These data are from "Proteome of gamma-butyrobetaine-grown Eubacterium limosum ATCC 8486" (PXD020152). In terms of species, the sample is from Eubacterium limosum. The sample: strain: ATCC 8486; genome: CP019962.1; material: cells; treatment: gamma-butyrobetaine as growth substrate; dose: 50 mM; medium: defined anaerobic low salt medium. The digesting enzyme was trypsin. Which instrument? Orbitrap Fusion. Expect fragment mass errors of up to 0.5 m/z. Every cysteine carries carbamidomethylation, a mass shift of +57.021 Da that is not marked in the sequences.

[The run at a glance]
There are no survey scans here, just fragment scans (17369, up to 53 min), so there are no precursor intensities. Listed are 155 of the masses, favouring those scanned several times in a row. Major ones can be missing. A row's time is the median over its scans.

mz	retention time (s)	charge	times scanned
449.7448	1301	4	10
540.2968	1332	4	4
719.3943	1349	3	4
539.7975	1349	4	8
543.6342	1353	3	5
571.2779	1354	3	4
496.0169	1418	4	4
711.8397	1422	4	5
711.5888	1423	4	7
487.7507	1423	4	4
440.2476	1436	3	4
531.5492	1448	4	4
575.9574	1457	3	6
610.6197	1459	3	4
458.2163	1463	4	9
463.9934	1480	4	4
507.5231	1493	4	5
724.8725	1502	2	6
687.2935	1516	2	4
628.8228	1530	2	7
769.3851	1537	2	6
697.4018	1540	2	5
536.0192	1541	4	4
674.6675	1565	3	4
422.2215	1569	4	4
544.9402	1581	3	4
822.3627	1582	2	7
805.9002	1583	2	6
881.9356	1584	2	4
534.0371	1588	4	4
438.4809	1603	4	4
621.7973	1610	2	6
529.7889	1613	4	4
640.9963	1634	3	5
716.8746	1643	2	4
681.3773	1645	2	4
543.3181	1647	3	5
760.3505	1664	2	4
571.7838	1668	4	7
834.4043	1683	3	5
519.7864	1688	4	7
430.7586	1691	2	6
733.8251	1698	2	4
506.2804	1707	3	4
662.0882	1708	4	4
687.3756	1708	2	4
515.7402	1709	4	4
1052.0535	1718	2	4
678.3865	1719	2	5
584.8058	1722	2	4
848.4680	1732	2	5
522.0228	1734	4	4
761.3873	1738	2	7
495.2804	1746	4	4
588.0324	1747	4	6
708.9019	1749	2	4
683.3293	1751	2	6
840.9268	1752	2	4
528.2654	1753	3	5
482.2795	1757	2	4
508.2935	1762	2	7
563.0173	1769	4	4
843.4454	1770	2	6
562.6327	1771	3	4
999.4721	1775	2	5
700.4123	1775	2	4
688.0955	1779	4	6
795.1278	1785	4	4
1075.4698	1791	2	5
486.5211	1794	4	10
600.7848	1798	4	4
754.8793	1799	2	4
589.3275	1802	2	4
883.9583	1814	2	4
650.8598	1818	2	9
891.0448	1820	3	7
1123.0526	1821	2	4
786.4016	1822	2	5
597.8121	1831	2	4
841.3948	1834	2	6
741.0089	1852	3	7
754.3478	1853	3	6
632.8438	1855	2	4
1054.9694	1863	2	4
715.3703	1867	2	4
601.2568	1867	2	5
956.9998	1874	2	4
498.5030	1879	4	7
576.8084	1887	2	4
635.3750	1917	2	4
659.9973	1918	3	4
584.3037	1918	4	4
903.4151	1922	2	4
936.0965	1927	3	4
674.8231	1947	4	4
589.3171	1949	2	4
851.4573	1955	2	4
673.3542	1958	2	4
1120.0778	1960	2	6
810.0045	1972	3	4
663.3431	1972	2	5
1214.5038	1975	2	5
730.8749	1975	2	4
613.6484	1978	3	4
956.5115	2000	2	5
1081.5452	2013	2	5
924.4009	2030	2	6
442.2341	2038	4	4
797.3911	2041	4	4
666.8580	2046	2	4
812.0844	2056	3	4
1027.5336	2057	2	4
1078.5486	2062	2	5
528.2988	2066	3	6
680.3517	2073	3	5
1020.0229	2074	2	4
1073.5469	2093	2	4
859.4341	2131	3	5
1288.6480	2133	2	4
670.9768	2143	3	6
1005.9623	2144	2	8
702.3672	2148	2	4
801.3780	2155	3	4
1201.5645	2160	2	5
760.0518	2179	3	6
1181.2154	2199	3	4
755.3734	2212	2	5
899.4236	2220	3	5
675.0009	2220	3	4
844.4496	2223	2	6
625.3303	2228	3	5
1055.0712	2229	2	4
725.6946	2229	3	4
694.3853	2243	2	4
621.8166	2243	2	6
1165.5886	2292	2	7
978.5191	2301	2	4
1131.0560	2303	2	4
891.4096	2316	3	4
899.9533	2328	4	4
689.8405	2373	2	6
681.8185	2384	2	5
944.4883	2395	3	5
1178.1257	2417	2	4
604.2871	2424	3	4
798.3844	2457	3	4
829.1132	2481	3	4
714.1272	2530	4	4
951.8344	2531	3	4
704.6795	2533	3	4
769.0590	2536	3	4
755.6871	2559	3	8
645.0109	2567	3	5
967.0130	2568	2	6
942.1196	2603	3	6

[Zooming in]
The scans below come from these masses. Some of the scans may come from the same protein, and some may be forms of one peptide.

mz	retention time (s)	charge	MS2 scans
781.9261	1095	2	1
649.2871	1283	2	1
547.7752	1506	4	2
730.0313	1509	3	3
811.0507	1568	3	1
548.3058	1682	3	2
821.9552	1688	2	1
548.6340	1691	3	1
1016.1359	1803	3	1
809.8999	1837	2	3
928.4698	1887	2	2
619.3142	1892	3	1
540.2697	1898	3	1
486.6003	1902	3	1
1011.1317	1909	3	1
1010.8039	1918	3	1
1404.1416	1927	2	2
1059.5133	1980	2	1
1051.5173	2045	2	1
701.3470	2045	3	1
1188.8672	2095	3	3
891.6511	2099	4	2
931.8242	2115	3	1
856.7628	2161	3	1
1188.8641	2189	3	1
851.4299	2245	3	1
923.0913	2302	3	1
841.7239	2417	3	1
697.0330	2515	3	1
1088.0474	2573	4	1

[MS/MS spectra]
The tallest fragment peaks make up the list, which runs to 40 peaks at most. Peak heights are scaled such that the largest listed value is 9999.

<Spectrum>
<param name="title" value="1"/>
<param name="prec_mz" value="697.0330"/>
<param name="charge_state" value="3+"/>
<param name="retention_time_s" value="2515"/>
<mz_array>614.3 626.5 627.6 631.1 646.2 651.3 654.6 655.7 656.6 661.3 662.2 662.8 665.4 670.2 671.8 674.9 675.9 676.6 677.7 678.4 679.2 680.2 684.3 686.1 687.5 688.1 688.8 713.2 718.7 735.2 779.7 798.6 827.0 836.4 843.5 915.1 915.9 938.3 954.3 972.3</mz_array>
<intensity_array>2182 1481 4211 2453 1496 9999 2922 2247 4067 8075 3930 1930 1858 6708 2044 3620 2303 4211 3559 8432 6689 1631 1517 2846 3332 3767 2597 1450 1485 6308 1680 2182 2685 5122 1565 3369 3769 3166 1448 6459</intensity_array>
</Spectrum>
Peptide matches:
- DQDGVVAIVGSVLTGESMAIK (confidence 90%)
Fragment assignments:
614.3  b6
627.6  b13²⁺
678.4  y6
735.2  y7
798.6  b8
836.4  y8
915.9  b19²⁺
954.3  b10
972.3  b20²⁺

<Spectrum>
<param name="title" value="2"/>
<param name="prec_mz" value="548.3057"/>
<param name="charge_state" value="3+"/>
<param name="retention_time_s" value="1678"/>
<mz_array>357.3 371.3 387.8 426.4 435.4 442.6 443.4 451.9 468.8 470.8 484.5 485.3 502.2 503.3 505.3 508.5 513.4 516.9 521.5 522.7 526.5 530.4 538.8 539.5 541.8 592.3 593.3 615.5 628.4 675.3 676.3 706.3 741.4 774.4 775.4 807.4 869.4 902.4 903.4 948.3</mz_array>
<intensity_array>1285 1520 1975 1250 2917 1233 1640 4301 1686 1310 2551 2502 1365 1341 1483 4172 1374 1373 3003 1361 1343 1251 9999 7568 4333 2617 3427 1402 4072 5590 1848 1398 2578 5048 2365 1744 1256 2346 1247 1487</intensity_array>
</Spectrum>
Peptide matches:
- GKDITIIQVDNGELK (confidence 90%)
Fragment assignments:
371.3  b7²⁺ or y3-H2O
387.8  y7²⁺
426.4  b8-H2O²⁺
435.4  b8²⁺
451.9  y8²⁺
508.5  y9²⁺
615.5  y11²⁺
628.4  b6
675.3  y6
676.3  y6+i
741.4  b7
774.4  y7
775.4  y7+i
869.4  b8
902.4  y8
903.4  y8+i

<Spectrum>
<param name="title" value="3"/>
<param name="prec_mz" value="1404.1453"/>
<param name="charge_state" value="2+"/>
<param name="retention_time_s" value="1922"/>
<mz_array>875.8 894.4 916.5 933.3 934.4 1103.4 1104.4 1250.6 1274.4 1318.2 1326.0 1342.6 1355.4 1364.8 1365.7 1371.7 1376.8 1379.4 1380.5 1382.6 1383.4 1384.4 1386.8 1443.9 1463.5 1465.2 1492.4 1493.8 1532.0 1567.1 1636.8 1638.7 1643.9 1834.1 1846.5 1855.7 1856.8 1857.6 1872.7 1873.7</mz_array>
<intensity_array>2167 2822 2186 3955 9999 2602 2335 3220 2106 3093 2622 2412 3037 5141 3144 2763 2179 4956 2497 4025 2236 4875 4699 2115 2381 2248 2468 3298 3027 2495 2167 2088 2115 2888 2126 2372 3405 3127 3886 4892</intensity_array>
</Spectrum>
Peptide matches:
- VCYLDEYQGNAGANFAVSTENGGLGAK selected as M+2 (confidence 30%)
- VCYLDEYQGNAGAN[Deamidated]FAVSTENGGLGAK selected as M+1 (confidence 10%)
- VCYLDEYQGN[Deamidated]AGANFAVSTENGGLGAK selected as M+1 (confidence 10%)
- another sequence or form (confidence 50%)
The 1 Da shift has two readings: isotope or deamidation.
Fragment assignments (best match):
933.3  y10
1103.4  y12
1250.6  y13
1342.6  a12
1364.8  y14
1365.7  y14+i
1492.4  y16
1855.7  b17-NH3
1872.7  b17
1873.7  b17+i

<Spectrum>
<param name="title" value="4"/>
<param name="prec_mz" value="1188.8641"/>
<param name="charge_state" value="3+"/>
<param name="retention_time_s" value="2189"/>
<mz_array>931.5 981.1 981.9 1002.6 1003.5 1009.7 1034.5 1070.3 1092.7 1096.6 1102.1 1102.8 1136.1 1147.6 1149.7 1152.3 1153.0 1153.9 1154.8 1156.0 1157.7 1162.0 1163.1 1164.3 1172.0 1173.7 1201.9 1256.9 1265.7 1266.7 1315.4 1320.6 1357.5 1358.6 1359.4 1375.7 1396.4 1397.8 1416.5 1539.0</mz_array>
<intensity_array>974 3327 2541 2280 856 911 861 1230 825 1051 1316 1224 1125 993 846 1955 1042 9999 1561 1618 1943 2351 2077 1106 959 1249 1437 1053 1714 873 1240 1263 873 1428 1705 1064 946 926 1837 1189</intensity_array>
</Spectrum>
Peptide matches:
- FIGGDGWDSVQVDYADAAQGQYFANHYAADSPK selected as M+1 (confidence 50%)
- FIGGDGWDSVQVDYADAAQGQYFAN[Deamidated]HYAADSPK (confidence 5%)
- another sequence or form (confidence 45%)
Fragment assignments (best match):
1002.6  y9
1003.5  y9+i
1034.5  b10
1152.3  y21²⁺
1201.9  y22²⁺
1265.7  y23²⁺
1315.4  y24²⁺
1358.6  b13-H2O or y25²⁺
1416.5  y26²⁺

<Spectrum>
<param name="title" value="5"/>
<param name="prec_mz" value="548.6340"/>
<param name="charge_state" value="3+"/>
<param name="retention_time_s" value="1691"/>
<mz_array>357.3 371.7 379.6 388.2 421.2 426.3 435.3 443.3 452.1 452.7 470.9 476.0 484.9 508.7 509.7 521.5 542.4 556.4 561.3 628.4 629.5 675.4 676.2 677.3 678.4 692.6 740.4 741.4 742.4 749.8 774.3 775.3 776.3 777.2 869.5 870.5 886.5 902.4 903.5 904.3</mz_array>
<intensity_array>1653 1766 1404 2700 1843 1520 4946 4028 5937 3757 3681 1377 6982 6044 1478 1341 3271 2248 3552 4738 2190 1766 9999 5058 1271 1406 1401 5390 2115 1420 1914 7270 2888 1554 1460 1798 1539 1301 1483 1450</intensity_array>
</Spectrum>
Compared with scan 2, the neutral mass is about 0.98 Da heavier. The peaks in common include scan 2's b7, b8, b8²⁺, y7²⁺, y8²⁺ and y9²⁺.
Peptide matches:
- GKDITIIQVDN[Deamidated]GELK (confidence 90%)
Fragment assignments:
388.2  y7²⁺
426.3  b8-H2O²⁺
435.3  b8²⁺
452.1  y8²⁺
484.9  b9²⁺
508.7  y9²⁺
542.4  b10²⁺
556.4  y10-H2O²⁺
561.3  y5
628.4  b12²⁺ or b6
676.2  y6
677.3  y6+i
740.4  b14-H2O²⁺
741.4  b7
742.4  b7+i
775.3  y7
776.3  y7+i
869.5  b8
903.5  y8

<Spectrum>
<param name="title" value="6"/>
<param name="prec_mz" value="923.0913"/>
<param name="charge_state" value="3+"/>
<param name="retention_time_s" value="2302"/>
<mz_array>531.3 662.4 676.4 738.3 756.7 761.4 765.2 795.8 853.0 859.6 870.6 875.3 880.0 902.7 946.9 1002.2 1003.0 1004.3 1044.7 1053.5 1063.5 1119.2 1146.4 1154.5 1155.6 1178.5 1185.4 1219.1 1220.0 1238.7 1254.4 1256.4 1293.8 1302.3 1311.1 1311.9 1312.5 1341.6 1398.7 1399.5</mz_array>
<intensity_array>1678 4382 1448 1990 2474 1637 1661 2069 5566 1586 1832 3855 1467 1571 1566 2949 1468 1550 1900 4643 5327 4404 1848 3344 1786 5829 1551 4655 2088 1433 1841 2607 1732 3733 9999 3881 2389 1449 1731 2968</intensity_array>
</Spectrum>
Peptide matches:
- DKYSEAAN[Deamidated]SFAALGYDGMNVMAEAIK (confidence 90%)
Fragment assignments:
531.3  y5
662.4  y6
676.4  b13-H2O²⁺ or b6-H2O
756.7  y14²⁺
761.4  y7
765.2  b7
795.8  b15²⁺
853.0  b16²⁺
875.3  y8
946.9  b18²⁺
1002.2  y19²⁺
1004.3  b19²⁺
1053.5  b20²⁺
1063.5  y10
1119.2  b21²⁺
1154.5  b22²⁺
1178.5  y11
1185.4  b11
1219.1  b23²⁺
1254.4  b24²⁺
1256.4  b12
1311.1  b25²⁺
1341.6  y12
1398.7  y13

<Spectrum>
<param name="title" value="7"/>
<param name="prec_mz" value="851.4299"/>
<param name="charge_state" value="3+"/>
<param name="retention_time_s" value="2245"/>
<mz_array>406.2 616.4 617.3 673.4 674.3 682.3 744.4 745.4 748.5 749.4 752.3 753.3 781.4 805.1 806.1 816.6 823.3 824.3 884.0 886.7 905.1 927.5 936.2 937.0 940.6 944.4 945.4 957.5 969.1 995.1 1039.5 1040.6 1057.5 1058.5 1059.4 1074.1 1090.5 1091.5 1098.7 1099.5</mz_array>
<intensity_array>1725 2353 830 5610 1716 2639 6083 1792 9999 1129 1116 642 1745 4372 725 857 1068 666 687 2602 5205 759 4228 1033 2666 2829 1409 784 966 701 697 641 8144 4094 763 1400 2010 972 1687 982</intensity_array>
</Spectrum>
Peptide matches:
- ELNPEVVYIPDYYNVAGPIMQK (confidence 90%)
Fragment assignments:
406.2  y3
616.4  y5
617.3  y5+i
673.4  y6
674.3  y6+i
682.3  b6
744.4  y7
745.4  y7+i
748.5  y13²⁺
781.4  b7
805.1  y14²⁺
886.7  y15²⁺
905.1  b15²⁺
936.2  y16²⁺
940.6  b16²⁺
944.4  b8
945.4  b8+i
957.5  y9
969.1  b17²⁺
1039.5  b9-H2O
1057.5  b9
1058.5  b9+i
1074.1  b19²⁺
1098.7  y19²⁺

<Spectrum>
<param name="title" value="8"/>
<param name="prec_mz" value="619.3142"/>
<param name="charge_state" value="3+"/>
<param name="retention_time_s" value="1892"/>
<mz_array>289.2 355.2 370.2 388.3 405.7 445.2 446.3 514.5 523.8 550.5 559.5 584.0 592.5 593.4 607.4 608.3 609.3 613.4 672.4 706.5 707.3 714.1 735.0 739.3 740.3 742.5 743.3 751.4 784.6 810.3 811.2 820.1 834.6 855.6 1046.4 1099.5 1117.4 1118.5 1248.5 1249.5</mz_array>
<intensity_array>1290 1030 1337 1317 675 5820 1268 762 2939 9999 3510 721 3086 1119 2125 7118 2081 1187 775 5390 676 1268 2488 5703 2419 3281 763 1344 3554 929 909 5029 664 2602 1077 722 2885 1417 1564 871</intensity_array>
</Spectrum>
Peptide matches:
- IGALGPYTGDTAMYGVAAK (confidence 90%)
Fragment assignments:
289.2  y3
355.2  b4
370.2  y4-H2O or y7²⁺
388.3  y4
405.7  y8²⁺
445.2  y5
446.3  y5+i
523.8  b11²⁺
550.5  b12-H2O²⁺
559.5  b12²⁺
584.0  y12-H2O²⁺
592.5  y12²⁺
608.3  y6
609.3  y6+i
613.4  parent-H2O³⁺
672.4  b7
706.5  b14²⁺
735.0  b15²⁺
739.3  y7
740.3  y7+i
742.5  y15-H2O²⁺
751.4  y15²⁺
784.6  b16²⁺
810.3  y8
820.1  b17²⁺
855.6  b18²⁺
1046.4  b11
1099.5  b12-H2O
1117.4  b12
1118.5  b12+i
1248.5  b13
1249.5  b13+i

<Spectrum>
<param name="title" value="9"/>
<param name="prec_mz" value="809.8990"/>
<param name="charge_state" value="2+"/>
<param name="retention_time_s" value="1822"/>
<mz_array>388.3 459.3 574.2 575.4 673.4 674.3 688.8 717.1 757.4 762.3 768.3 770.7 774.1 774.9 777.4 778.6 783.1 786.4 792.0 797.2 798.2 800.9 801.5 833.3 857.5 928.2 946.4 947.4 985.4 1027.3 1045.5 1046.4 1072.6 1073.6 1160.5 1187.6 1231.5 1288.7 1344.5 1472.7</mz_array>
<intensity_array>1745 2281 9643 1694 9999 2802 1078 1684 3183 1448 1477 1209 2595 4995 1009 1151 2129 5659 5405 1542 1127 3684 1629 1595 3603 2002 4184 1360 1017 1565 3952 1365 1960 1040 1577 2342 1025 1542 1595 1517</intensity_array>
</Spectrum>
Peptide matches:
- N[Deamidated]AGSTDSQAIVDALQK (confidence 98%)
Fragment assignments:
388.3  y3
459.3  y4
574.2  y5
575.4  y5+i
673.4  y6
674.3  y6+i
688.8  y13²⁺
717.1  y14²⁺
762.3  b8
786.4  y7
800.9  parent-H2O²⁺
833.3  b9
857.5  y8
946.4  b10
947.4  b10+i
985.4  y9
1045.5  b11
1046.4  b11+i
1072.6  y10
1073.6  y10+i
1160.5  b12
1187.6  y11
1231.5  b13
1288.7  y12
1344.5  b14
1472.7  b15

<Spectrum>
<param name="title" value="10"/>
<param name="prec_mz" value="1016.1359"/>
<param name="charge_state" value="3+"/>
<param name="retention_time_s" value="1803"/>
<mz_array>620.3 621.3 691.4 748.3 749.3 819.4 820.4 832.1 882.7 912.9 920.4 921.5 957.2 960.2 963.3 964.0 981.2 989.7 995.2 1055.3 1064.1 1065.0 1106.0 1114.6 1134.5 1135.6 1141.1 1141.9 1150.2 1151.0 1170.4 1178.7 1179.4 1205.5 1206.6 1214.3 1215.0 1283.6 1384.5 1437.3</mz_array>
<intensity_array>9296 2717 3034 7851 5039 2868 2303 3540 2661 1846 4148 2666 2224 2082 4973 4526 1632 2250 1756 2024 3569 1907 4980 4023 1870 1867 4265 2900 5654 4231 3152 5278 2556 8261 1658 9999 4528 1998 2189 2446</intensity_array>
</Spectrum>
Peptide matches:
- EM[Oxidation]AHDDNMPILTPTSTAADVTAGAPNSFR (confidence 45%)
- EMAHDDNM[Oxidation]PILTPTSTAADVTAGAPNSFR (confidence 40%)
Positional isomers that this scan does not fully resolve.
Fragment assignments (best match):
620.3  y5
621.3  y5+i
691.4  y6
748.3  y7
819.4  y8
832.1  y17²⁺
882.7  y18²⁺
912.9  b17-NH3²⁺ or b17-H2O²⁺
920.4  y9
957.2  b18²⁺
960.2  b8
1064.1  b20²⁺
1114.6  b21²⁺
1134.5  y11
1141.1  b22-H2O²⁺
1150.2  b22²⁺
1170.4  b10
1178.7  b23²⁺
1205.5  y12
1206.6  y12+i
1214.3  b24²⁺
1283.6  b11
1384.5  b12

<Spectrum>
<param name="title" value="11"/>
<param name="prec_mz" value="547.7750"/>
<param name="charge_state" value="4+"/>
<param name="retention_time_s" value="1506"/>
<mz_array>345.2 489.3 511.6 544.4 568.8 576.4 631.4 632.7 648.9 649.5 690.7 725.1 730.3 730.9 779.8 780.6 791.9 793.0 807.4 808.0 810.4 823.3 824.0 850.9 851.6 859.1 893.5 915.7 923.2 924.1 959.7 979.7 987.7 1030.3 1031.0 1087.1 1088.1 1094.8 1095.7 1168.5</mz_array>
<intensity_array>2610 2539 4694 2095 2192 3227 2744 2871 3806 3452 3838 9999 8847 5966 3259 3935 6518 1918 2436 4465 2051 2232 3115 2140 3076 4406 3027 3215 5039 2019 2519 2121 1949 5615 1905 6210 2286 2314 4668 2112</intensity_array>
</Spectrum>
Peptide matches:
- VVGSESYADKDKDFSAQLTK (confidence 90%)
Fragment assignments:
489.3  y4
576.4  b11²⁺
631.4  b12-H2O²⁺
850.9  b16²⁺
859.1  y15²⁺

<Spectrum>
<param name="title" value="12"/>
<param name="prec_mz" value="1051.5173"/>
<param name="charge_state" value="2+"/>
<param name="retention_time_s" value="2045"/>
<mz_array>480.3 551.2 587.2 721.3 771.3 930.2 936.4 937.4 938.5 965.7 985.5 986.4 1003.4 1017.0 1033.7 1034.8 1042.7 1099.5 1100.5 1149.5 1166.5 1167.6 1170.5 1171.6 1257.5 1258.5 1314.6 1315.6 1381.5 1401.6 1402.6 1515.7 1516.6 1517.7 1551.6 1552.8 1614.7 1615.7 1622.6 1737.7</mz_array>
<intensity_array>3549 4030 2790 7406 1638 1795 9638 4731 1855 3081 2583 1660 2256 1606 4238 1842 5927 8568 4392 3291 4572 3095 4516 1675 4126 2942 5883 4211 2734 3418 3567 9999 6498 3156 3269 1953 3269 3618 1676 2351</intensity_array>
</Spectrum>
Peptide matches:
- TAAMLVNSGSAYSQGLADAFK (confidence 99%)
Fragment assignments:
480.3  y4
551.2  y5
587.2  b6
721.3  y7
771.3  b8-NH3
930.2  y18²⁺
936.4  y9
937.4  y9+i
965.7  y19²⁺
985.5  b11-H2O
1003.4  b11
1042.7  parent-H2O²⁺
1099.5  y10
1100.5  y10+i
1166.5  b12
1167.6  b12+i
1170.5  y11
1171.6  y11+i
1257.5  y12
1258.5  y12+i
1314.6  y13
1315.6  y13+i
1381.5  b14
1401.6  y14
1402.6  y14+i
1515.7  y15
1516.6  y15+i
1551.6  b16
1552.8  b16+i
1614.7  y16
1615.7  y16+i
1622.6  b17
1737.7  b18

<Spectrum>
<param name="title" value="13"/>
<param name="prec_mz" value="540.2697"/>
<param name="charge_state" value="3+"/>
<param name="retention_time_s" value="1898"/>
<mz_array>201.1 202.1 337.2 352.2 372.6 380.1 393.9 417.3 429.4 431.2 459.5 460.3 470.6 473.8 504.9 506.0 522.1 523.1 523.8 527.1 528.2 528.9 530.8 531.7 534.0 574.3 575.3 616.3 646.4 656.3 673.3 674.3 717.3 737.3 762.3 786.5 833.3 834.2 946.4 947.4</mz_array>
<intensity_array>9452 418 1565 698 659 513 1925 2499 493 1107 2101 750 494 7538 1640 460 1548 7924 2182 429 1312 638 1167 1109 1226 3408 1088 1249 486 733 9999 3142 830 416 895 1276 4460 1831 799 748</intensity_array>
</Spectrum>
Same neutral mass as scan 9, at another charge. A modification may sit on another residue here, which would move the fragments between the two sites. The peaks in common include scan 9's b8, b9, b10, y5, y7 and y14²⁺.
Peptide matches:
- NAGSTDSQ[Deamidated]AIVDALQK (confidence 75%)
- N[Deamidated]AGSTDSQAIVDALQK (confidence 10%)
- another sequence or form (confidence 15%)
Positional isomers that this scan does not fully resolve.
Fragment assignments (best match):
337.2  y6²⁺
372.6  b8-H2O²⁺
393.9  y7²⁺
417.3  b9²⁺
429.4  y8²⁺
431.2  b5
473.8  b10²⁺
523.1  b11²⁺
528.2  b6-H2O
574.3  y5
575.3  y5+i
616.3  b13²⁺
656.3  y6-NH3
673.3  y6 or b14²⁺
717.3  y14²⁺
737.3  b15²⁺
762.3  b8
786.5  y7
833.3  b9
834.2  b9+i
946.4  b10

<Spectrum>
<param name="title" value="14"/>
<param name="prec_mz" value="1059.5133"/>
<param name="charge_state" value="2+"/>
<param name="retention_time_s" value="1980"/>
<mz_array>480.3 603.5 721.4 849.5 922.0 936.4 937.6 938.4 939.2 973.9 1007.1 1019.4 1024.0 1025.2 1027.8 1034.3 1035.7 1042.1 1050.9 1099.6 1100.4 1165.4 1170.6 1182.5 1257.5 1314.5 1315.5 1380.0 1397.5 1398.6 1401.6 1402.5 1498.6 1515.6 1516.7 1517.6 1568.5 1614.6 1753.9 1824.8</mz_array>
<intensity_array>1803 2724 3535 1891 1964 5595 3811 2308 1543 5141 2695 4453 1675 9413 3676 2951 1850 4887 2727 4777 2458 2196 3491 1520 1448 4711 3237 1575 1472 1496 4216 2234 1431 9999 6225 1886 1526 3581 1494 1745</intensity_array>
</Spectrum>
Against scan 12, this peptide measures about 15.99 Da heavier. The peaks in common include that scan's y9, y10, y11, y12, y13, y14, y15 and y16. Moved by the same mass: scan 12's b6 to 603.5, b11 to 1019.4, b12 to 1182.5, b14 to 1397.5, b18 to 1753.9.
Peptide matches:
- TAAM[Oxidation]LVNSGSAYSQGLADAFK (confidence 99%)
Fragment assignments:
480.3  y4
603.5  b6
721.4  y7
849.5  y8
936.4  y9
938.4  y18²⁺
973.9  y19²⁺
1019.4  b11
1099.6  y10
1100.4  y10+i
1165.4  b12-NH3
1170.6  y11
1182.5  b12
1257.5  y12
1314.5  y13
1315.5  y13+i
1397.5  b14
1398.6  b14+i
1401.6  y14
1402.5  y14+i
1498.6  y15-NH3
1515.6  y15
1516.7  y15+i
1614.6  y16
1753.9  b18
1824.8  b19

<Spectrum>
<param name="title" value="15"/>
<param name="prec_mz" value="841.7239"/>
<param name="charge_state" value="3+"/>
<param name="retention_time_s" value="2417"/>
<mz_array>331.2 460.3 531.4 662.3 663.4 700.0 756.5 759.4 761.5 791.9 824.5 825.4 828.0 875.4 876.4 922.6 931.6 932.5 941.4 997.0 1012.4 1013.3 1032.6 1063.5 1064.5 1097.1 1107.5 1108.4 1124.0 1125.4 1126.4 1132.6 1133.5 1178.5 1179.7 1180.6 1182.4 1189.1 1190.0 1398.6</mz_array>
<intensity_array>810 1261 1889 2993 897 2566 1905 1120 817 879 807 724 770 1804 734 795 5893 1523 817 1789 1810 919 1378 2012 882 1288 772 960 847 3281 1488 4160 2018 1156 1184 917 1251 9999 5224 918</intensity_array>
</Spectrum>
Against scan 6, the neutral mass is about 244.10 Da lighter. Recurring here: that scan's y5, y6, y7, y8, y10, y11, y13 and y14²⁺. Moved by the same mass, divided by the ion's charge: scan 6's b11 to 941.4 (b9 here), b12 to 1012.4 (b10 here), b20²⁺ to 931.6 (b18²⁺ here), b21²⁺ to 997.0 (b19²⁺ here), b22²⁺ to 1032.6 (b20²⁺ here).
Peptide matches:
- YSEAANSFAALGYDGMNVMAEAIK (confidence 99%)
Fragment assignments:
331.2  y3
460.3  y4
531.4  y5
662.3  y6
663.4  y6+i
700.0  y13²⁺
756.5  y14²⁺
759.4  b15²⁺
761.5  y7
791.9  y15²⁺
875.4  y8
876.4  y8+i
922.6  b18-H2O²⁺
931.6  b18²⁺
941.4  b9
997.0  b19²⁺
1012.4  b10
1013.3  b10+i
1032.6  b20²⁺
1063.5  y10
1064.5  y10+i
1097.1  b21²⁺
1107.5  b11-H2O
1108.4  b11-NH3
1125.4  b11
1126.4  b11+i
1132.6  b22²⁺
1178.5  y11
1182.4  b12
1189.1  b23²⁺
1398.6  y13

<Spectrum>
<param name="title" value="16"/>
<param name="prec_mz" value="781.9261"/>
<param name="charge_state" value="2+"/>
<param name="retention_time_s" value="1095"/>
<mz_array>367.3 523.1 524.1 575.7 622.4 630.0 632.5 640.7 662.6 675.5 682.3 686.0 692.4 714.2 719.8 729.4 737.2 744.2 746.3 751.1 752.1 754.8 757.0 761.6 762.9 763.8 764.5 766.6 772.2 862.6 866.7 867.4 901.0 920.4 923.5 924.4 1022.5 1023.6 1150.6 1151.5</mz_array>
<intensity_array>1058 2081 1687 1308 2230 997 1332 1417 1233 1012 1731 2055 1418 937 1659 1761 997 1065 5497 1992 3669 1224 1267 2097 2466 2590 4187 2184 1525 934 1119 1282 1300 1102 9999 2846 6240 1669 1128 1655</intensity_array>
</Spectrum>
Peptide matches:
- ELGLQVGSDAYAVIK (confidence 90%)
Fragment assignments:
622.4  b6-H2O
632.5  y12²⁺
923.5  y9
924.4  y9+i
1022.5  y10
1023.6  y10+i
1150.6  y11

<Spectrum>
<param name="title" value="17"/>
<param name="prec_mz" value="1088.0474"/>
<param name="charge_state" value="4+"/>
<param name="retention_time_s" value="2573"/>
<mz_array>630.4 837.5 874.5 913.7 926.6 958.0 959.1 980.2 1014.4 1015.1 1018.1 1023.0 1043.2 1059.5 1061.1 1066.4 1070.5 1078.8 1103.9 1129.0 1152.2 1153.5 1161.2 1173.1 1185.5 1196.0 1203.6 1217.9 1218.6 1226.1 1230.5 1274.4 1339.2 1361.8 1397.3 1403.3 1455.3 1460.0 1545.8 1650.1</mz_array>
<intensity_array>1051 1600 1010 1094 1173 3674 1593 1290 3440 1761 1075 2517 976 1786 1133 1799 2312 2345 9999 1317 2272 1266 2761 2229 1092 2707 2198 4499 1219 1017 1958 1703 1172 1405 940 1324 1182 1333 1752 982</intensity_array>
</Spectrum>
Peptide matches:
- KPDQINAHEILTALEQILFESTETSVEEASPAIEHAMQK selected as M+1 (confidence 85%)
- another sequence or form (confidence 15%)
Fragment assignments:
630.4  b11²⁺
837.5  b15²⁺
874.5  b23³⁺
958.0  b17²⁺
1023.0  y19²⁺
1161.2  y21²⁺
1196.0  b21²⁺
1217.9  y22²⁺
1218.6  y33³⁺
1274.4  y23²⁺
1361.8  b24²⁺
1545.8  y28²⁺

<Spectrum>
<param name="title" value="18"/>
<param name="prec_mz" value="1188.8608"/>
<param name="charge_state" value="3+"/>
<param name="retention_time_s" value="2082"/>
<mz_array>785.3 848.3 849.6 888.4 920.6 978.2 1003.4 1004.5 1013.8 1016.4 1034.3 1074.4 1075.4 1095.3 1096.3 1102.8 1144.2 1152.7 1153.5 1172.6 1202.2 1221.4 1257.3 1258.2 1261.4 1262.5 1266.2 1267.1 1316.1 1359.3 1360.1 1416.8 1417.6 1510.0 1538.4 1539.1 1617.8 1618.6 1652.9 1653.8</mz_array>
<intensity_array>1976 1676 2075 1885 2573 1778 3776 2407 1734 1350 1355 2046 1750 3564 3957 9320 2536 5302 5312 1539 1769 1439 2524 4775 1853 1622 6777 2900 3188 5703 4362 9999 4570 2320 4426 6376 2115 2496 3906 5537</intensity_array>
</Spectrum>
Peptide matches:
- FIGGDGWDSVQVDYADAAQGQYFAN[Deamidated]HYAADSPK (confidence 90%)
Fragment assignments:
785.3  y14²⁺
848.3  b8
849.6  y15²⁺
888.4  y8
920.6  y17²⁺
978.2  y18²⁺
1003.4  y9
1004.5  y9+i
1013.8  y19²⁺
1016.4  b10-H2O
1034.3  b10
1074.4  y10
1075.4  y10+i
1095.3  y20²⁺
1152.7  y21²⁺
1172.6  b22²⁺
1202.2  y22²⁺
1221.4  y11
1257.3  y23-H2O²⁺
1261.4  b12
1262.5  b12+i
1266.2  y23²⁺
1359.3  y25²⁺
1416.8  y26²⁺
1510.0  y27²⁺
1538.4  y28²⁺
1617.8  b30²⁺
1652.9  y31²⁺

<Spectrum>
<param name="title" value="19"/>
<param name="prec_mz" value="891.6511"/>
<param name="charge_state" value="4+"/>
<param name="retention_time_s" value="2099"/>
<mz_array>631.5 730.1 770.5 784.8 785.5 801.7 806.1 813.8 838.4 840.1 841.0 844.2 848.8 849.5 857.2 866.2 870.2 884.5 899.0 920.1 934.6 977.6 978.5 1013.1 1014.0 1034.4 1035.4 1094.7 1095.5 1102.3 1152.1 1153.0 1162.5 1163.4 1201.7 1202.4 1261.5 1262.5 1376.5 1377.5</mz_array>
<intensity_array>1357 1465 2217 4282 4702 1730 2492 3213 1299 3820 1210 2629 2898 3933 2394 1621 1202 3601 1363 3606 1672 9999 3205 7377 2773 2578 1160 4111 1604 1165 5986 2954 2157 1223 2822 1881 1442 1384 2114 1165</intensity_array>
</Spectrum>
Relative to scan 18, this peptide measures about 0.99 Da lighter. Shared peaks include that scan's b10, b12, y17²⁺ and y22²⁺.
Peptide matches:
- FIGGDGWDSVQVDYADAAQGQYFANHYAADSPK (confidence 90%)
Fragment assignments:
730.1  y20³⁺
770.5  b14²⁺
784.8  y14²⁺
844.2  y23³⁺
848.8  y15²⁺
884.5  y16²⁺
899.0  b17²⁺
920.1  y17²⁺
934.6  b18²⁺
977.6  y18²⁺
1013.1  y19²⁺
1034.4  b10
1035.4  b10+i
1094.7  y20²⁺
1152.1  y21²⁺
1162.5  b11
1163.4  b11+i
1201.7  y22²⁺
1261.5  b12
1262.5  b12+i
1376.5  b13
1377.5  b13+i

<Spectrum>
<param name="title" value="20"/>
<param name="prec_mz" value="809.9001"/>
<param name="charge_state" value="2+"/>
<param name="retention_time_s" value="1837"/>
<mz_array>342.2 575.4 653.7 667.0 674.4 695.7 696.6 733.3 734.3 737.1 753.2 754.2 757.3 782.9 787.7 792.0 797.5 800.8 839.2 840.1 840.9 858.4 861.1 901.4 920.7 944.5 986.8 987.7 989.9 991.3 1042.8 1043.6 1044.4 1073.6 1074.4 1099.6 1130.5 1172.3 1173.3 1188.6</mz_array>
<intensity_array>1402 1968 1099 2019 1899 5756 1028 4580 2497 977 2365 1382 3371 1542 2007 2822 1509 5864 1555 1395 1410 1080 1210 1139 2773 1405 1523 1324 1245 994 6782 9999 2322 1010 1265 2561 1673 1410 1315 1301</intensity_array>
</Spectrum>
Peptide matches:
- NAGSTDSQAIVDALQ[Deamidated]K (confidence 90%)
Fragment assignments:
575.4  y5
674.4  y6
753.2  y15²⁺
787.7  y7
800.8  parent-H2O²⁺
858.4  y8
986.8  y9
1073.6  y10
1188.6  y11

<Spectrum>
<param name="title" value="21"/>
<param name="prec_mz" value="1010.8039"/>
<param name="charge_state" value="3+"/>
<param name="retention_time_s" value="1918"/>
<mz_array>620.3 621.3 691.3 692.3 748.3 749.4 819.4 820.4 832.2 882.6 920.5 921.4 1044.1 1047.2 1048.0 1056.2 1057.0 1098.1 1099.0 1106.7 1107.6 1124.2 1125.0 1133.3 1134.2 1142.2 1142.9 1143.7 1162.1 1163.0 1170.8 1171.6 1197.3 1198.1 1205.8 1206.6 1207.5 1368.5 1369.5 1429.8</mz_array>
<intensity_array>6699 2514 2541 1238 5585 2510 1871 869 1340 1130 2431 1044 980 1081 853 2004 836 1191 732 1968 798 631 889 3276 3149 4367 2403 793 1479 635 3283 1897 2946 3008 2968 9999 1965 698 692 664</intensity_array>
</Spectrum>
Peptide matches:
- EMAHDDNMPILTPTSTAADVTAGAPNSFR (confidence 90%)
Fragment assignments:
620.3  y5
621.3  y5+i
691.3  y6
692.3  y6+i
748.3  y7
749.4  y7+i
819.4  y8
820.4  y8+i
832.2  y17²⁺
882.6  y18²⁺
920.5  y9
921.4  y9+i
1044.1  y21²⁺
1056.2  b20²⁺
1106.7  b21²⁺
1142.2  b22²⁺
1170.8  b23²⁺
1205.8  b24²⁺
1368.5  b12
1369.5  b12+i

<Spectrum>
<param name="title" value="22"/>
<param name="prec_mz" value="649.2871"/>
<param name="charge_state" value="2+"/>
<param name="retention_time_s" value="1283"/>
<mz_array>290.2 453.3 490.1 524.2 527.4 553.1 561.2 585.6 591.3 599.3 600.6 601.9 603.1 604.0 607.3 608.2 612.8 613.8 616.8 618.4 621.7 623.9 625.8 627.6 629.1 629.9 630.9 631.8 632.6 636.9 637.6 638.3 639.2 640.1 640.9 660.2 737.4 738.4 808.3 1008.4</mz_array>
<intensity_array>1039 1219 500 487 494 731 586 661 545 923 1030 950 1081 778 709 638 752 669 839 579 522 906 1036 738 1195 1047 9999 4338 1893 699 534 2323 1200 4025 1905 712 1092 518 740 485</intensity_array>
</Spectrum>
Peptide matches:
- GDSTEAVNAYN[Deamidated]R (confidence 99%)
Fragment assignments:
290.2  y2
453.3  y3
490.1  b5
524.2  y4
561.2  b6
638.3  y5
639.2  y5+i
640.1  parent-H2O²⁺
660.2  b7
737.4  y6
738.4  y6+i
808.3  y7
1008.4  b10

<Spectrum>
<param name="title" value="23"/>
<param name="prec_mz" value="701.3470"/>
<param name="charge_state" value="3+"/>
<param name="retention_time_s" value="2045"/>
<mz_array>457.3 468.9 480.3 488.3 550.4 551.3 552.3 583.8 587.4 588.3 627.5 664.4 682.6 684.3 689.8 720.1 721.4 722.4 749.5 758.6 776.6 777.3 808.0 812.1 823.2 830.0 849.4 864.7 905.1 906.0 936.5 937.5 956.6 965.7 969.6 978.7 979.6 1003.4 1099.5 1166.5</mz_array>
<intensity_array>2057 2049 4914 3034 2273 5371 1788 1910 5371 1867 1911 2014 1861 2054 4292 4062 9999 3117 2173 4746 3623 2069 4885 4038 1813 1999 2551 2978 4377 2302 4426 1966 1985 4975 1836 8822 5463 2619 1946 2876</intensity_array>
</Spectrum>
The same neutral mass as scan 12, in a different charge state and at about the same time. Recurring here: scan 12's b11, b12, y4, y5, y7, y9, y10 and y19²⁺.
Peptide matches:
- TAAMLVNSGSAYSQGLADAFK (confidence 99%)
Fragment assignments:
468.9  y9²⁺
480.3  y4
488.3  b5
550.4  y10²⁺
551.3  y5
552.3  y5+i
583.8  b12²⁺
587.4  b6
588.3  b6+i
627.5  b13²⁺
664.4  y6
682.6  b14-H2O²⁺
684.3  b7-NH3
720.1  b15²⁺
721.4  y7
722.4  y7+i
749.5  y15-H2O²⁺
758.6  y15²⁺
776.6  b16²⁺
808.0  y16²⁺
812.1  b17²⁺
849.4  y8
864.7  y17²⁺
905.1  b19²⁺
936.5  y9
937.5  y9+i
956.6  y19-H2O²⁺
965.7  y19²⁺
969.6  b20-H2O²⁺
978.7  b20²⁺
1003.4  b11
1099.5  y10
1166.5  b12

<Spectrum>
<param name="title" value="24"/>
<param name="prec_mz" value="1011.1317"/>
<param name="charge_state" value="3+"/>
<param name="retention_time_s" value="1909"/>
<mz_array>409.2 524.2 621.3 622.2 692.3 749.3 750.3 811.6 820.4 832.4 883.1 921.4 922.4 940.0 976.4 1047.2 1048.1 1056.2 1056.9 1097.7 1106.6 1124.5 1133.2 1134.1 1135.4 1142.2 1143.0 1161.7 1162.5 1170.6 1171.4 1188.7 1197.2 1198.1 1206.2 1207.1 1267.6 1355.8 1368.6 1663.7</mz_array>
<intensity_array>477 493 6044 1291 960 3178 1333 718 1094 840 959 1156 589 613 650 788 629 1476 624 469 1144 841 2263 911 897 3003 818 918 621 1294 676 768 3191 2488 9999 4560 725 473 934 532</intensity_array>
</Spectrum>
Against scan 21, the neutral mass is about 0.98 Da heavier. The peaks in common include scan 21's b12, b20²⁺, b21²⁺, b22²⁺, b23²⁺, b24²⁺, y17²⁺ and y18²⁺.
Peptide matches:
- EMAHDDNMPILTPTSTAADVTAGAPN[Deamidated]SFR (confidence 85%)
- another sequence or form (confidence 15%)
Fragment assignments:
409.2  y3
524.2  y4
621.3  y5
622.2  y5+i
692.3  y6
749.3  y7
750.3  y7+i
820.4  y8
832.4  y17²⁺
883.1  y18²⁺
921.4  y9
922.4  y9+i
1056.2  b20²⁺
1106.6  b21²⁺
1133.2  b22-H2O²⁺
1135.4  y11
1142.2  b22²⁺
1161.7  b23-H2O²⁺
1170.6  b23²⁺
1197.2  b24-H2O²⁺
1206.2  b24²⁺
1267.6  b11
1355.8  b27²⁺
1368.6  b12
1663.7  y17

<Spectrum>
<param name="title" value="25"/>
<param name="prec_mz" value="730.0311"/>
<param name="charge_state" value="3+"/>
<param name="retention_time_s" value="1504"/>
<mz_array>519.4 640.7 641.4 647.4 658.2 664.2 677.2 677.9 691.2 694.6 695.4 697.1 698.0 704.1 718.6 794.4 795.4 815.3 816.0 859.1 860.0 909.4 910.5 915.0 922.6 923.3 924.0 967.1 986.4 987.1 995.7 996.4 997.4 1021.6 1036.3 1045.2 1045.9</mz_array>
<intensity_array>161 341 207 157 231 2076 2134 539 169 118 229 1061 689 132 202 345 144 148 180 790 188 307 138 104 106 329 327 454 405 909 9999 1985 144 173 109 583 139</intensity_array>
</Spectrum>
Peptide matches:
- VVGSESYADKDKDFSAQLTK (confidence 99%)
Fragment assignments:
664.2  y18³⁺
697.1  y19³⁺
794.4  y7
795.4  y7+i
859.1  y15²⁺
909.4  y8
910.5  y8+i
923.3  y16²⁺
967.1  y17²⁺
995.7  y18²⁺
1045.2  y19²⁺

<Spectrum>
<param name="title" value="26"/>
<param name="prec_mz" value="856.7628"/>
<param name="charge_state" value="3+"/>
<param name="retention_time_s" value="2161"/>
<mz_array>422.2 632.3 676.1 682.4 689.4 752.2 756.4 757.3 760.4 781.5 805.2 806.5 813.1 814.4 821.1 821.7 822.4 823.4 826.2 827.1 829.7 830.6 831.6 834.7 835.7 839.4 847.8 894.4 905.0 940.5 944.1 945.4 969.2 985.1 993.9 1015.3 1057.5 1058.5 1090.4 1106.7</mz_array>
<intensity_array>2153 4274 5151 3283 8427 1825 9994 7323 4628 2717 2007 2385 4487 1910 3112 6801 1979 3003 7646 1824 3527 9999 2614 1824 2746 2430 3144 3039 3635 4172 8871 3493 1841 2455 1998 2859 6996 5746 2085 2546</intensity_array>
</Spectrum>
Relative to scan 7, the neutral mass is about 16.00 Da heavier. The peaks in common include that scan's b6, b7, b9, b15²⁺, b16²⁺ and b17²⁺. Moved by the same mass, divided by the ion's charge: that scan's y3 to 422.2, y5 to 632.3, y6 to 689.4, y7 to 760.4, y13²⁺ to 756.4.
Peptide matches:
- ELNPEVVYIPDYYNVAGPIM[Oxidation]QK (confidence 99%)
Fragment assignments:
422.2  y3
632.3  y5
682.4  b6
689.4  y6
756.4  y13²⁺
760.4  y7
781.5  b7
813.1  y14²⁺
894.4  y15²⁺
905.0  b15²⁺
940.5  b16²⁺
944.1  y16²⁺
969.2  b17²⁺
993.9  y17²⁺
1057.5  b9
1058.5  b9+i
1106.7  y19²⁺

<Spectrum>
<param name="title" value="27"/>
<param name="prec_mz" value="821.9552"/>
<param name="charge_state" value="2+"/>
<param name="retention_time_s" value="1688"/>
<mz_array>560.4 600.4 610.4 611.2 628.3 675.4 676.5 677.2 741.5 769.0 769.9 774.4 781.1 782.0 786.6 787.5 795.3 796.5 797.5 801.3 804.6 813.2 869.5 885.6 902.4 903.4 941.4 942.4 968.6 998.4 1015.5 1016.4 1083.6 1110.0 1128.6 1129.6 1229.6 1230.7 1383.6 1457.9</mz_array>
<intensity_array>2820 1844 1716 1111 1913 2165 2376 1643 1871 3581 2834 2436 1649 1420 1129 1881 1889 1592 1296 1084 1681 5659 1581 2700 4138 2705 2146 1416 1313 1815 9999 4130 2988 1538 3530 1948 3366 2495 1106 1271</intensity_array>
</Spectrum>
Same neutral mass as scan 2, in a different charge state and at about the same time. Shared peaks include that scan's b6, b7, b8, y6, y7 and y8.
Peptide matches:
- GKDITIIQVDNGELK (confidence 99%)
Fragment assignments:
560.4  y5
600.4  a6
610.4  b6-H2O
628.3  b6
675.4  y6
741.5  b7
774.4  y7
813.2  parent-H2O²⁺
869.5  b8
902.4  y8
903.4  y8+i
968.6  b9
1015.5  y9
1016.4  y9+i
1083.6  b10
1128.6  y10
1129.6  y10+i
1229.6  y11
1230.7  y11+i
1383.6  b13
1457.9  y13

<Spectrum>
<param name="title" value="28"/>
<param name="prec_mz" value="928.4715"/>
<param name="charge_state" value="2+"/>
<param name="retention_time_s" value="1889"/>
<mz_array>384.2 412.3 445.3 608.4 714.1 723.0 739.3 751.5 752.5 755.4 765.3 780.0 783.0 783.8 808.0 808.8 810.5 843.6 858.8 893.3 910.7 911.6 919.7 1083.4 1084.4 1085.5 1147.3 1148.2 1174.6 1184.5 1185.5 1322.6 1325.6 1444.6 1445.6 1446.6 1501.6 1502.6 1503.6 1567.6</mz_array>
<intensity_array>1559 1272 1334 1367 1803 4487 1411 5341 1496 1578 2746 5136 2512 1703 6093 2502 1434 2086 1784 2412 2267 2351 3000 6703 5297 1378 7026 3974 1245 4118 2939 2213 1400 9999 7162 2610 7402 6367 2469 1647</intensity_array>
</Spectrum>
Same neutral mass as scan 8, at another charge and at about the same time. Recurring here: that scan's y5, y6, y7, y8 and y15²⁺.
Peptide matches:
- IGALGPYTGDTAMYGVAAK (confidence 99%)
Fragment assignments:
384.2  a5
412.3  b5
445.3  y5
608.4  y6
723.0  y14²⁺
739.3  y7
751.5  y15²⁺
755.4  b8-H2O
808.0  y16²⁺
810.5  y8
843.6  y17²⁺
893.3  y9-H2O
911.6  y9
919.7  parent-H2O²⁺
1083.4  y11
1084.4  y11+i
1184.5  y12
1185.5  y12+i
1444.6  y14
1445.6  y14+i
1501.6  y15
1502.6  y15+i
1567.6  b16

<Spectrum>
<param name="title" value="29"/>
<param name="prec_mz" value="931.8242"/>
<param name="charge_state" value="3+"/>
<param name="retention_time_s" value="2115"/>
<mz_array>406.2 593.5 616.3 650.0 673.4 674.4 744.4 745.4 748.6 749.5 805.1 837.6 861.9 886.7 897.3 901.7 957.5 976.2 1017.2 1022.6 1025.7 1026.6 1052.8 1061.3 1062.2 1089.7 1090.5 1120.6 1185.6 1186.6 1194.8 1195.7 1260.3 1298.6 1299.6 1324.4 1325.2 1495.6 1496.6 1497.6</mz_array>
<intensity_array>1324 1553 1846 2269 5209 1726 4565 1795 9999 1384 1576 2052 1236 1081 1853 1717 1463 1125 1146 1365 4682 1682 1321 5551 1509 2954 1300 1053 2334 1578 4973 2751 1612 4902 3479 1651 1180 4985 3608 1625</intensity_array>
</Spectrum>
Compared with scan 7, the neutral mass is about 241.18 Da heavier. The peaks in common include scan 7's y3, y5, y6, y7, y9, y13²⁺, y14²⁺ and y15²⁺. Shifted by that mass, divided by the ion's charge: scan 7's b7 to 1022.6 (b9 here), b8 to 1185.6 (b10 here), b9 to 1298.6 (b11 here), b15²⁺ to 1025.7 (b17²⁺ here), b16²⁺ to 1061.3 (b18²⁺ here).
Peptide matches:
- IKELNPEVVYIPDYYNVAGPIMQK (confidence 99%)
Fragment assignments:
406.2  y3
593.5  b10²⁺
616.3  y5
650.0  b11²⁺
673.4  y6
674.4  y6+i
744.4  y7
745.4  y7+i
748.6  y13²⁺
805.1  y14²⁺
837.6  b14²⁺
886.7  y15²⁺
957.5  y9
976.2  b16²⁺
1022.6  b9
1025.7  b17²⁺
1061.3  b18²⁺
1089.7  b19²⁺ or y19-H2O²⁺
1120.6  y10
1185.6  b10
1186.6  b10+i
1194.8  b21²⁺
1260.3  b22²⁺
1298.6  b11
1299.6  b11+i
1324.4  b23²⁺
1495.6  y13
1496.6  y13+i

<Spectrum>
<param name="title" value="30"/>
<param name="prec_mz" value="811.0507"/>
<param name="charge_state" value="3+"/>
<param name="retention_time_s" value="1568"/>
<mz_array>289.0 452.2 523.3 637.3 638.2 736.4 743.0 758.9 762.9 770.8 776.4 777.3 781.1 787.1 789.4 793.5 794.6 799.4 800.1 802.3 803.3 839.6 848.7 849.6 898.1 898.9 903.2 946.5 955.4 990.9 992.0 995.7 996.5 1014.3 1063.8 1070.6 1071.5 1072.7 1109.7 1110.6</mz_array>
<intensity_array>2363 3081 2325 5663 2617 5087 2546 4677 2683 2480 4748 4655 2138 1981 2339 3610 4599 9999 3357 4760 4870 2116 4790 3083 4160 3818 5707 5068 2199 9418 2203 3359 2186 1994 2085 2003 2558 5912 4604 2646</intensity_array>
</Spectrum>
Peptide matches:
- NVEVVSYDTKGDSTEAVNAYNR (confidence 90%)
Fragment assignments:
289.0  y2
452.2  y3
523.3  y4
637.3  y5
638.2  y5+i
736.4  y6
789.4  y7-H2O
839.6  b16-H2O²⁺
848.7  b16²⁺
898.1  b17²⁺
955.4  b18²⁺
990.9  b19²⁺
995.7  y18²⁺
1109.7  y20²⁺

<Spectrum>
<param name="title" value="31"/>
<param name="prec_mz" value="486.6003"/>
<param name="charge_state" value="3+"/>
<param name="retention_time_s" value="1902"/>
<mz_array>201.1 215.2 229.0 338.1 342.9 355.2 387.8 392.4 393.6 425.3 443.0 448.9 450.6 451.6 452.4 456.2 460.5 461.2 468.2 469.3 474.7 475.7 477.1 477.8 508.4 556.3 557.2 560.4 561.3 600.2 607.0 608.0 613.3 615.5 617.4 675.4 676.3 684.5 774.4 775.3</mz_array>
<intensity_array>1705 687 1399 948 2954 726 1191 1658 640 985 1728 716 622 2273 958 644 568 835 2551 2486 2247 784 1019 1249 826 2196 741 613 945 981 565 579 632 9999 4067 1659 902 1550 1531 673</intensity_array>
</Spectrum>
Against scan 2, this peptide measures about 185.12 Da lighter. Shared peaks include scan 2's y6, y7, y7²⁺, y9²⁺ and y11²⁺. Shifted by that mass, divided by the ion's charge: scan 2's b7 to 556.3 (b5 here), b8 to 684.5 (b6 here), b8²⁺ to 342.9 (b6²⁺ here).
Peptide matches:
- DITIIQVDNGELK (confidence 99%)
Fragment assignments:
201.1  a2
229.0  b2
338.1  y6²⁺
342.9  b6²⁺
387.8  y7²⁺
392.4  b7²⁺
425.3  b4-H2O
443.0  b4 or y8-H2O²⁺
508.4  y9²⁺
556.3  b5
557.2  b5+i
560.4  y5
600.2  b11²⁺
615.5  y11²⁺
675.4  y6
676.3  y6+i
684.5  b6
774.4  y7
775.3  y7+i

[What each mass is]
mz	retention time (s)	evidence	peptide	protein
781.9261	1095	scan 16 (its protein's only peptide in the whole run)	ELGLQVGSDAYAVIK	Molybdenum-pterin-binding protein (A0A0U3FVB3) (rests on one peptide)
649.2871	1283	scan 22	GDSTEAVNAYN[Deamidated]R	ABC transporter substrate-binding protein (A0AAC9W369)
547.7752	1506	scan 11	VVGSESYADKDKDFSAQLTK	ABC transporter substrate-binding protein (A0AAC9W369)
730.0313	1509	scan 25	VVGSESYADKDKDFSAQLTK	ABC transporter substrate-binding protein (A0AAC9W369)
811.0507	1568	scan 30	NVEVVSYDTKGDSTEAVNAYNR	ABC transporter substrate-binding protein (A0AAC9W369)
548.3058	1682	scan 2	GKDITIIQVDNGELK	ABC transporter substrate-binding protein (A0AAC9W369)
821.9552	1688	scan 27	GKDITIIQVDNGELK	ABC transporter substrate-binding protein (A0AAC9W369)
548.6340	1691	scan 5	GKDITIIQVDN[Deamidated]GELK	ABC transporter substrate-binding protein (A0AAC9W369)
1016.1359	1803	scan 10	EM[Oxidation]AHDDNMPILTPTSTAADVTAGAPNSFR (site uncertain)	ABC transporter substrate-binding protein (A0AAC9W369)
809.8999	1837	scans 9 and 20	N[Deamidated]AGSTDSQAIVDALQK	ABC transporter substrate-binding protein (A0AAC9W369)
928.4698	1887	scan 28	IGALGPYTGDTAMYGVAAK	ABC transporter substrate-binding protein (A0AAC9W369)
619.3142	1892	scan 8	IGALGPYTGDTAMYGVAAK	ABC transporter substrate-binding protein (A0AAC9W369)
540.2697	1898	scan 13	NAGSTDSQ[Deamidated]AIVDALQK (site uncertain)	ABC transporter substrate-binding protein (A0AAC9W369)
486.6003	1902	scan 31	DITIIQVDNGELK	ABC transporter substrate-binding protein (A0AAC9W369)
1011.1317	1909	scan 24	EMAHDDNMPILTPTSTAADVTAGAPN[Deamidated]SFR	ABC transporter substrate-binding protein (A0AAC9W369)
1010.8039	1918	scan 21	EMAHDDNMPILTPTSTAADVTAGAPNSFR	ABC transporter substrate-binding protein (A0AAC9W369)
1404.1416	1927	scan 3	VCYLDEYQGNAGANFAVSTENGGLGAK selected as M+2 (only a guess)	ABC transporter substrate-binding protein (A0AAC9W369), if the peptide is right
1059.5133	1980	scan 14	TAAM[Oxidation]LVNSGSAYSQGLADAFK	ABC transporter substrate-binding protein (A0AAC9W369)
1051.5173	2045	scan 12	TAAMLVNSGSAYSQGLADAFK	ABC transporter substrate-binding protein (A0AAC9W369)
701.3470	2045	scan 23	TAAMLVNSGSAYSQGLADAFK	ABC transporter substrate-binding protein (A0AAC9W369)
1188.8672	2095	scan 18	FIGGDGWDSVQVDYADAAQGQYFAN[Deamidated]HYAADSPK	ABC transporter substrate-binding protein (A0AAC9W369)
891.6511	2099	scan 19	FIGGDGWDSVQVDYADAAQGQYFANHYAADSPK	ABC transporter substrate-binding protein (A0AAC9W369)
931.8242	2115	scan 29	IKELNPEVVYIPDYYNVAGPIMQK	ABC transporter substrate-binding protein (A0AAC9W369)
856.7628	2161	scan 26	ELNPEVVYIPDYYNVAGPIM[Oxidation]QK	ABC transporter substrate-binding protein (A0AAC9W369)
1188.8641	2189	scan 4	FIGGDGWDSVQVDYADAAQGQYFANHYAADSPK selected as M+1 (uncertain)	ABC transporter substrate-binding protein (A0AAC9W369), if the peptide is right
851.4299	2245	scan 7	ELNPEVVYIPDYYNVAGPIMQK	ABC transporter substrate-binding protein (A0AAC9W369)
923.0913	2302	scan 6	DKYSEAAN[Deamidated]SFAALGYDGMNVMAEAIK	ABC transporter substrate-binding protein (A0AAC9W369)
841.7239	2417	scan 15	YSEAANSFAALGYDGMNVMAEAIK	ABC transporter substrate-binding protein (A0AAC9W369)
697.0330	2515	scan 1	DQDGVVAIVGSVLTGESMAIK	ABC transporter substrate-binding protein (A0AAC9W369)
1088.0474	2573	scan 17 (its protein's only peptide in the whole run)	KPDQINAHEILTALEQILFESTETSVEEASPAIEHAMQK selected as M+1	Transcriptional regulator (A0AAC9QR88) (rests on one peptide)

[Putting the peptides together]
- Scans 1, 2, 5, 6, 7, 8, 9, 10, 11, 12, 13, 14, 15, 18, 19, 20, 21, 22, 23, 24, 25, 26, 27, 28, 29, 30 and 31: 15 peptides of ABC transporter substrate-binding protein (B2M23_08740, A0AAC9W369). These scans cover residues 38-56, 76-97, 100-149, 177-197, 207-250, 260-292, 304-345 and 365-379 of its 388 residues. Scans 3 and 4 may belong here too.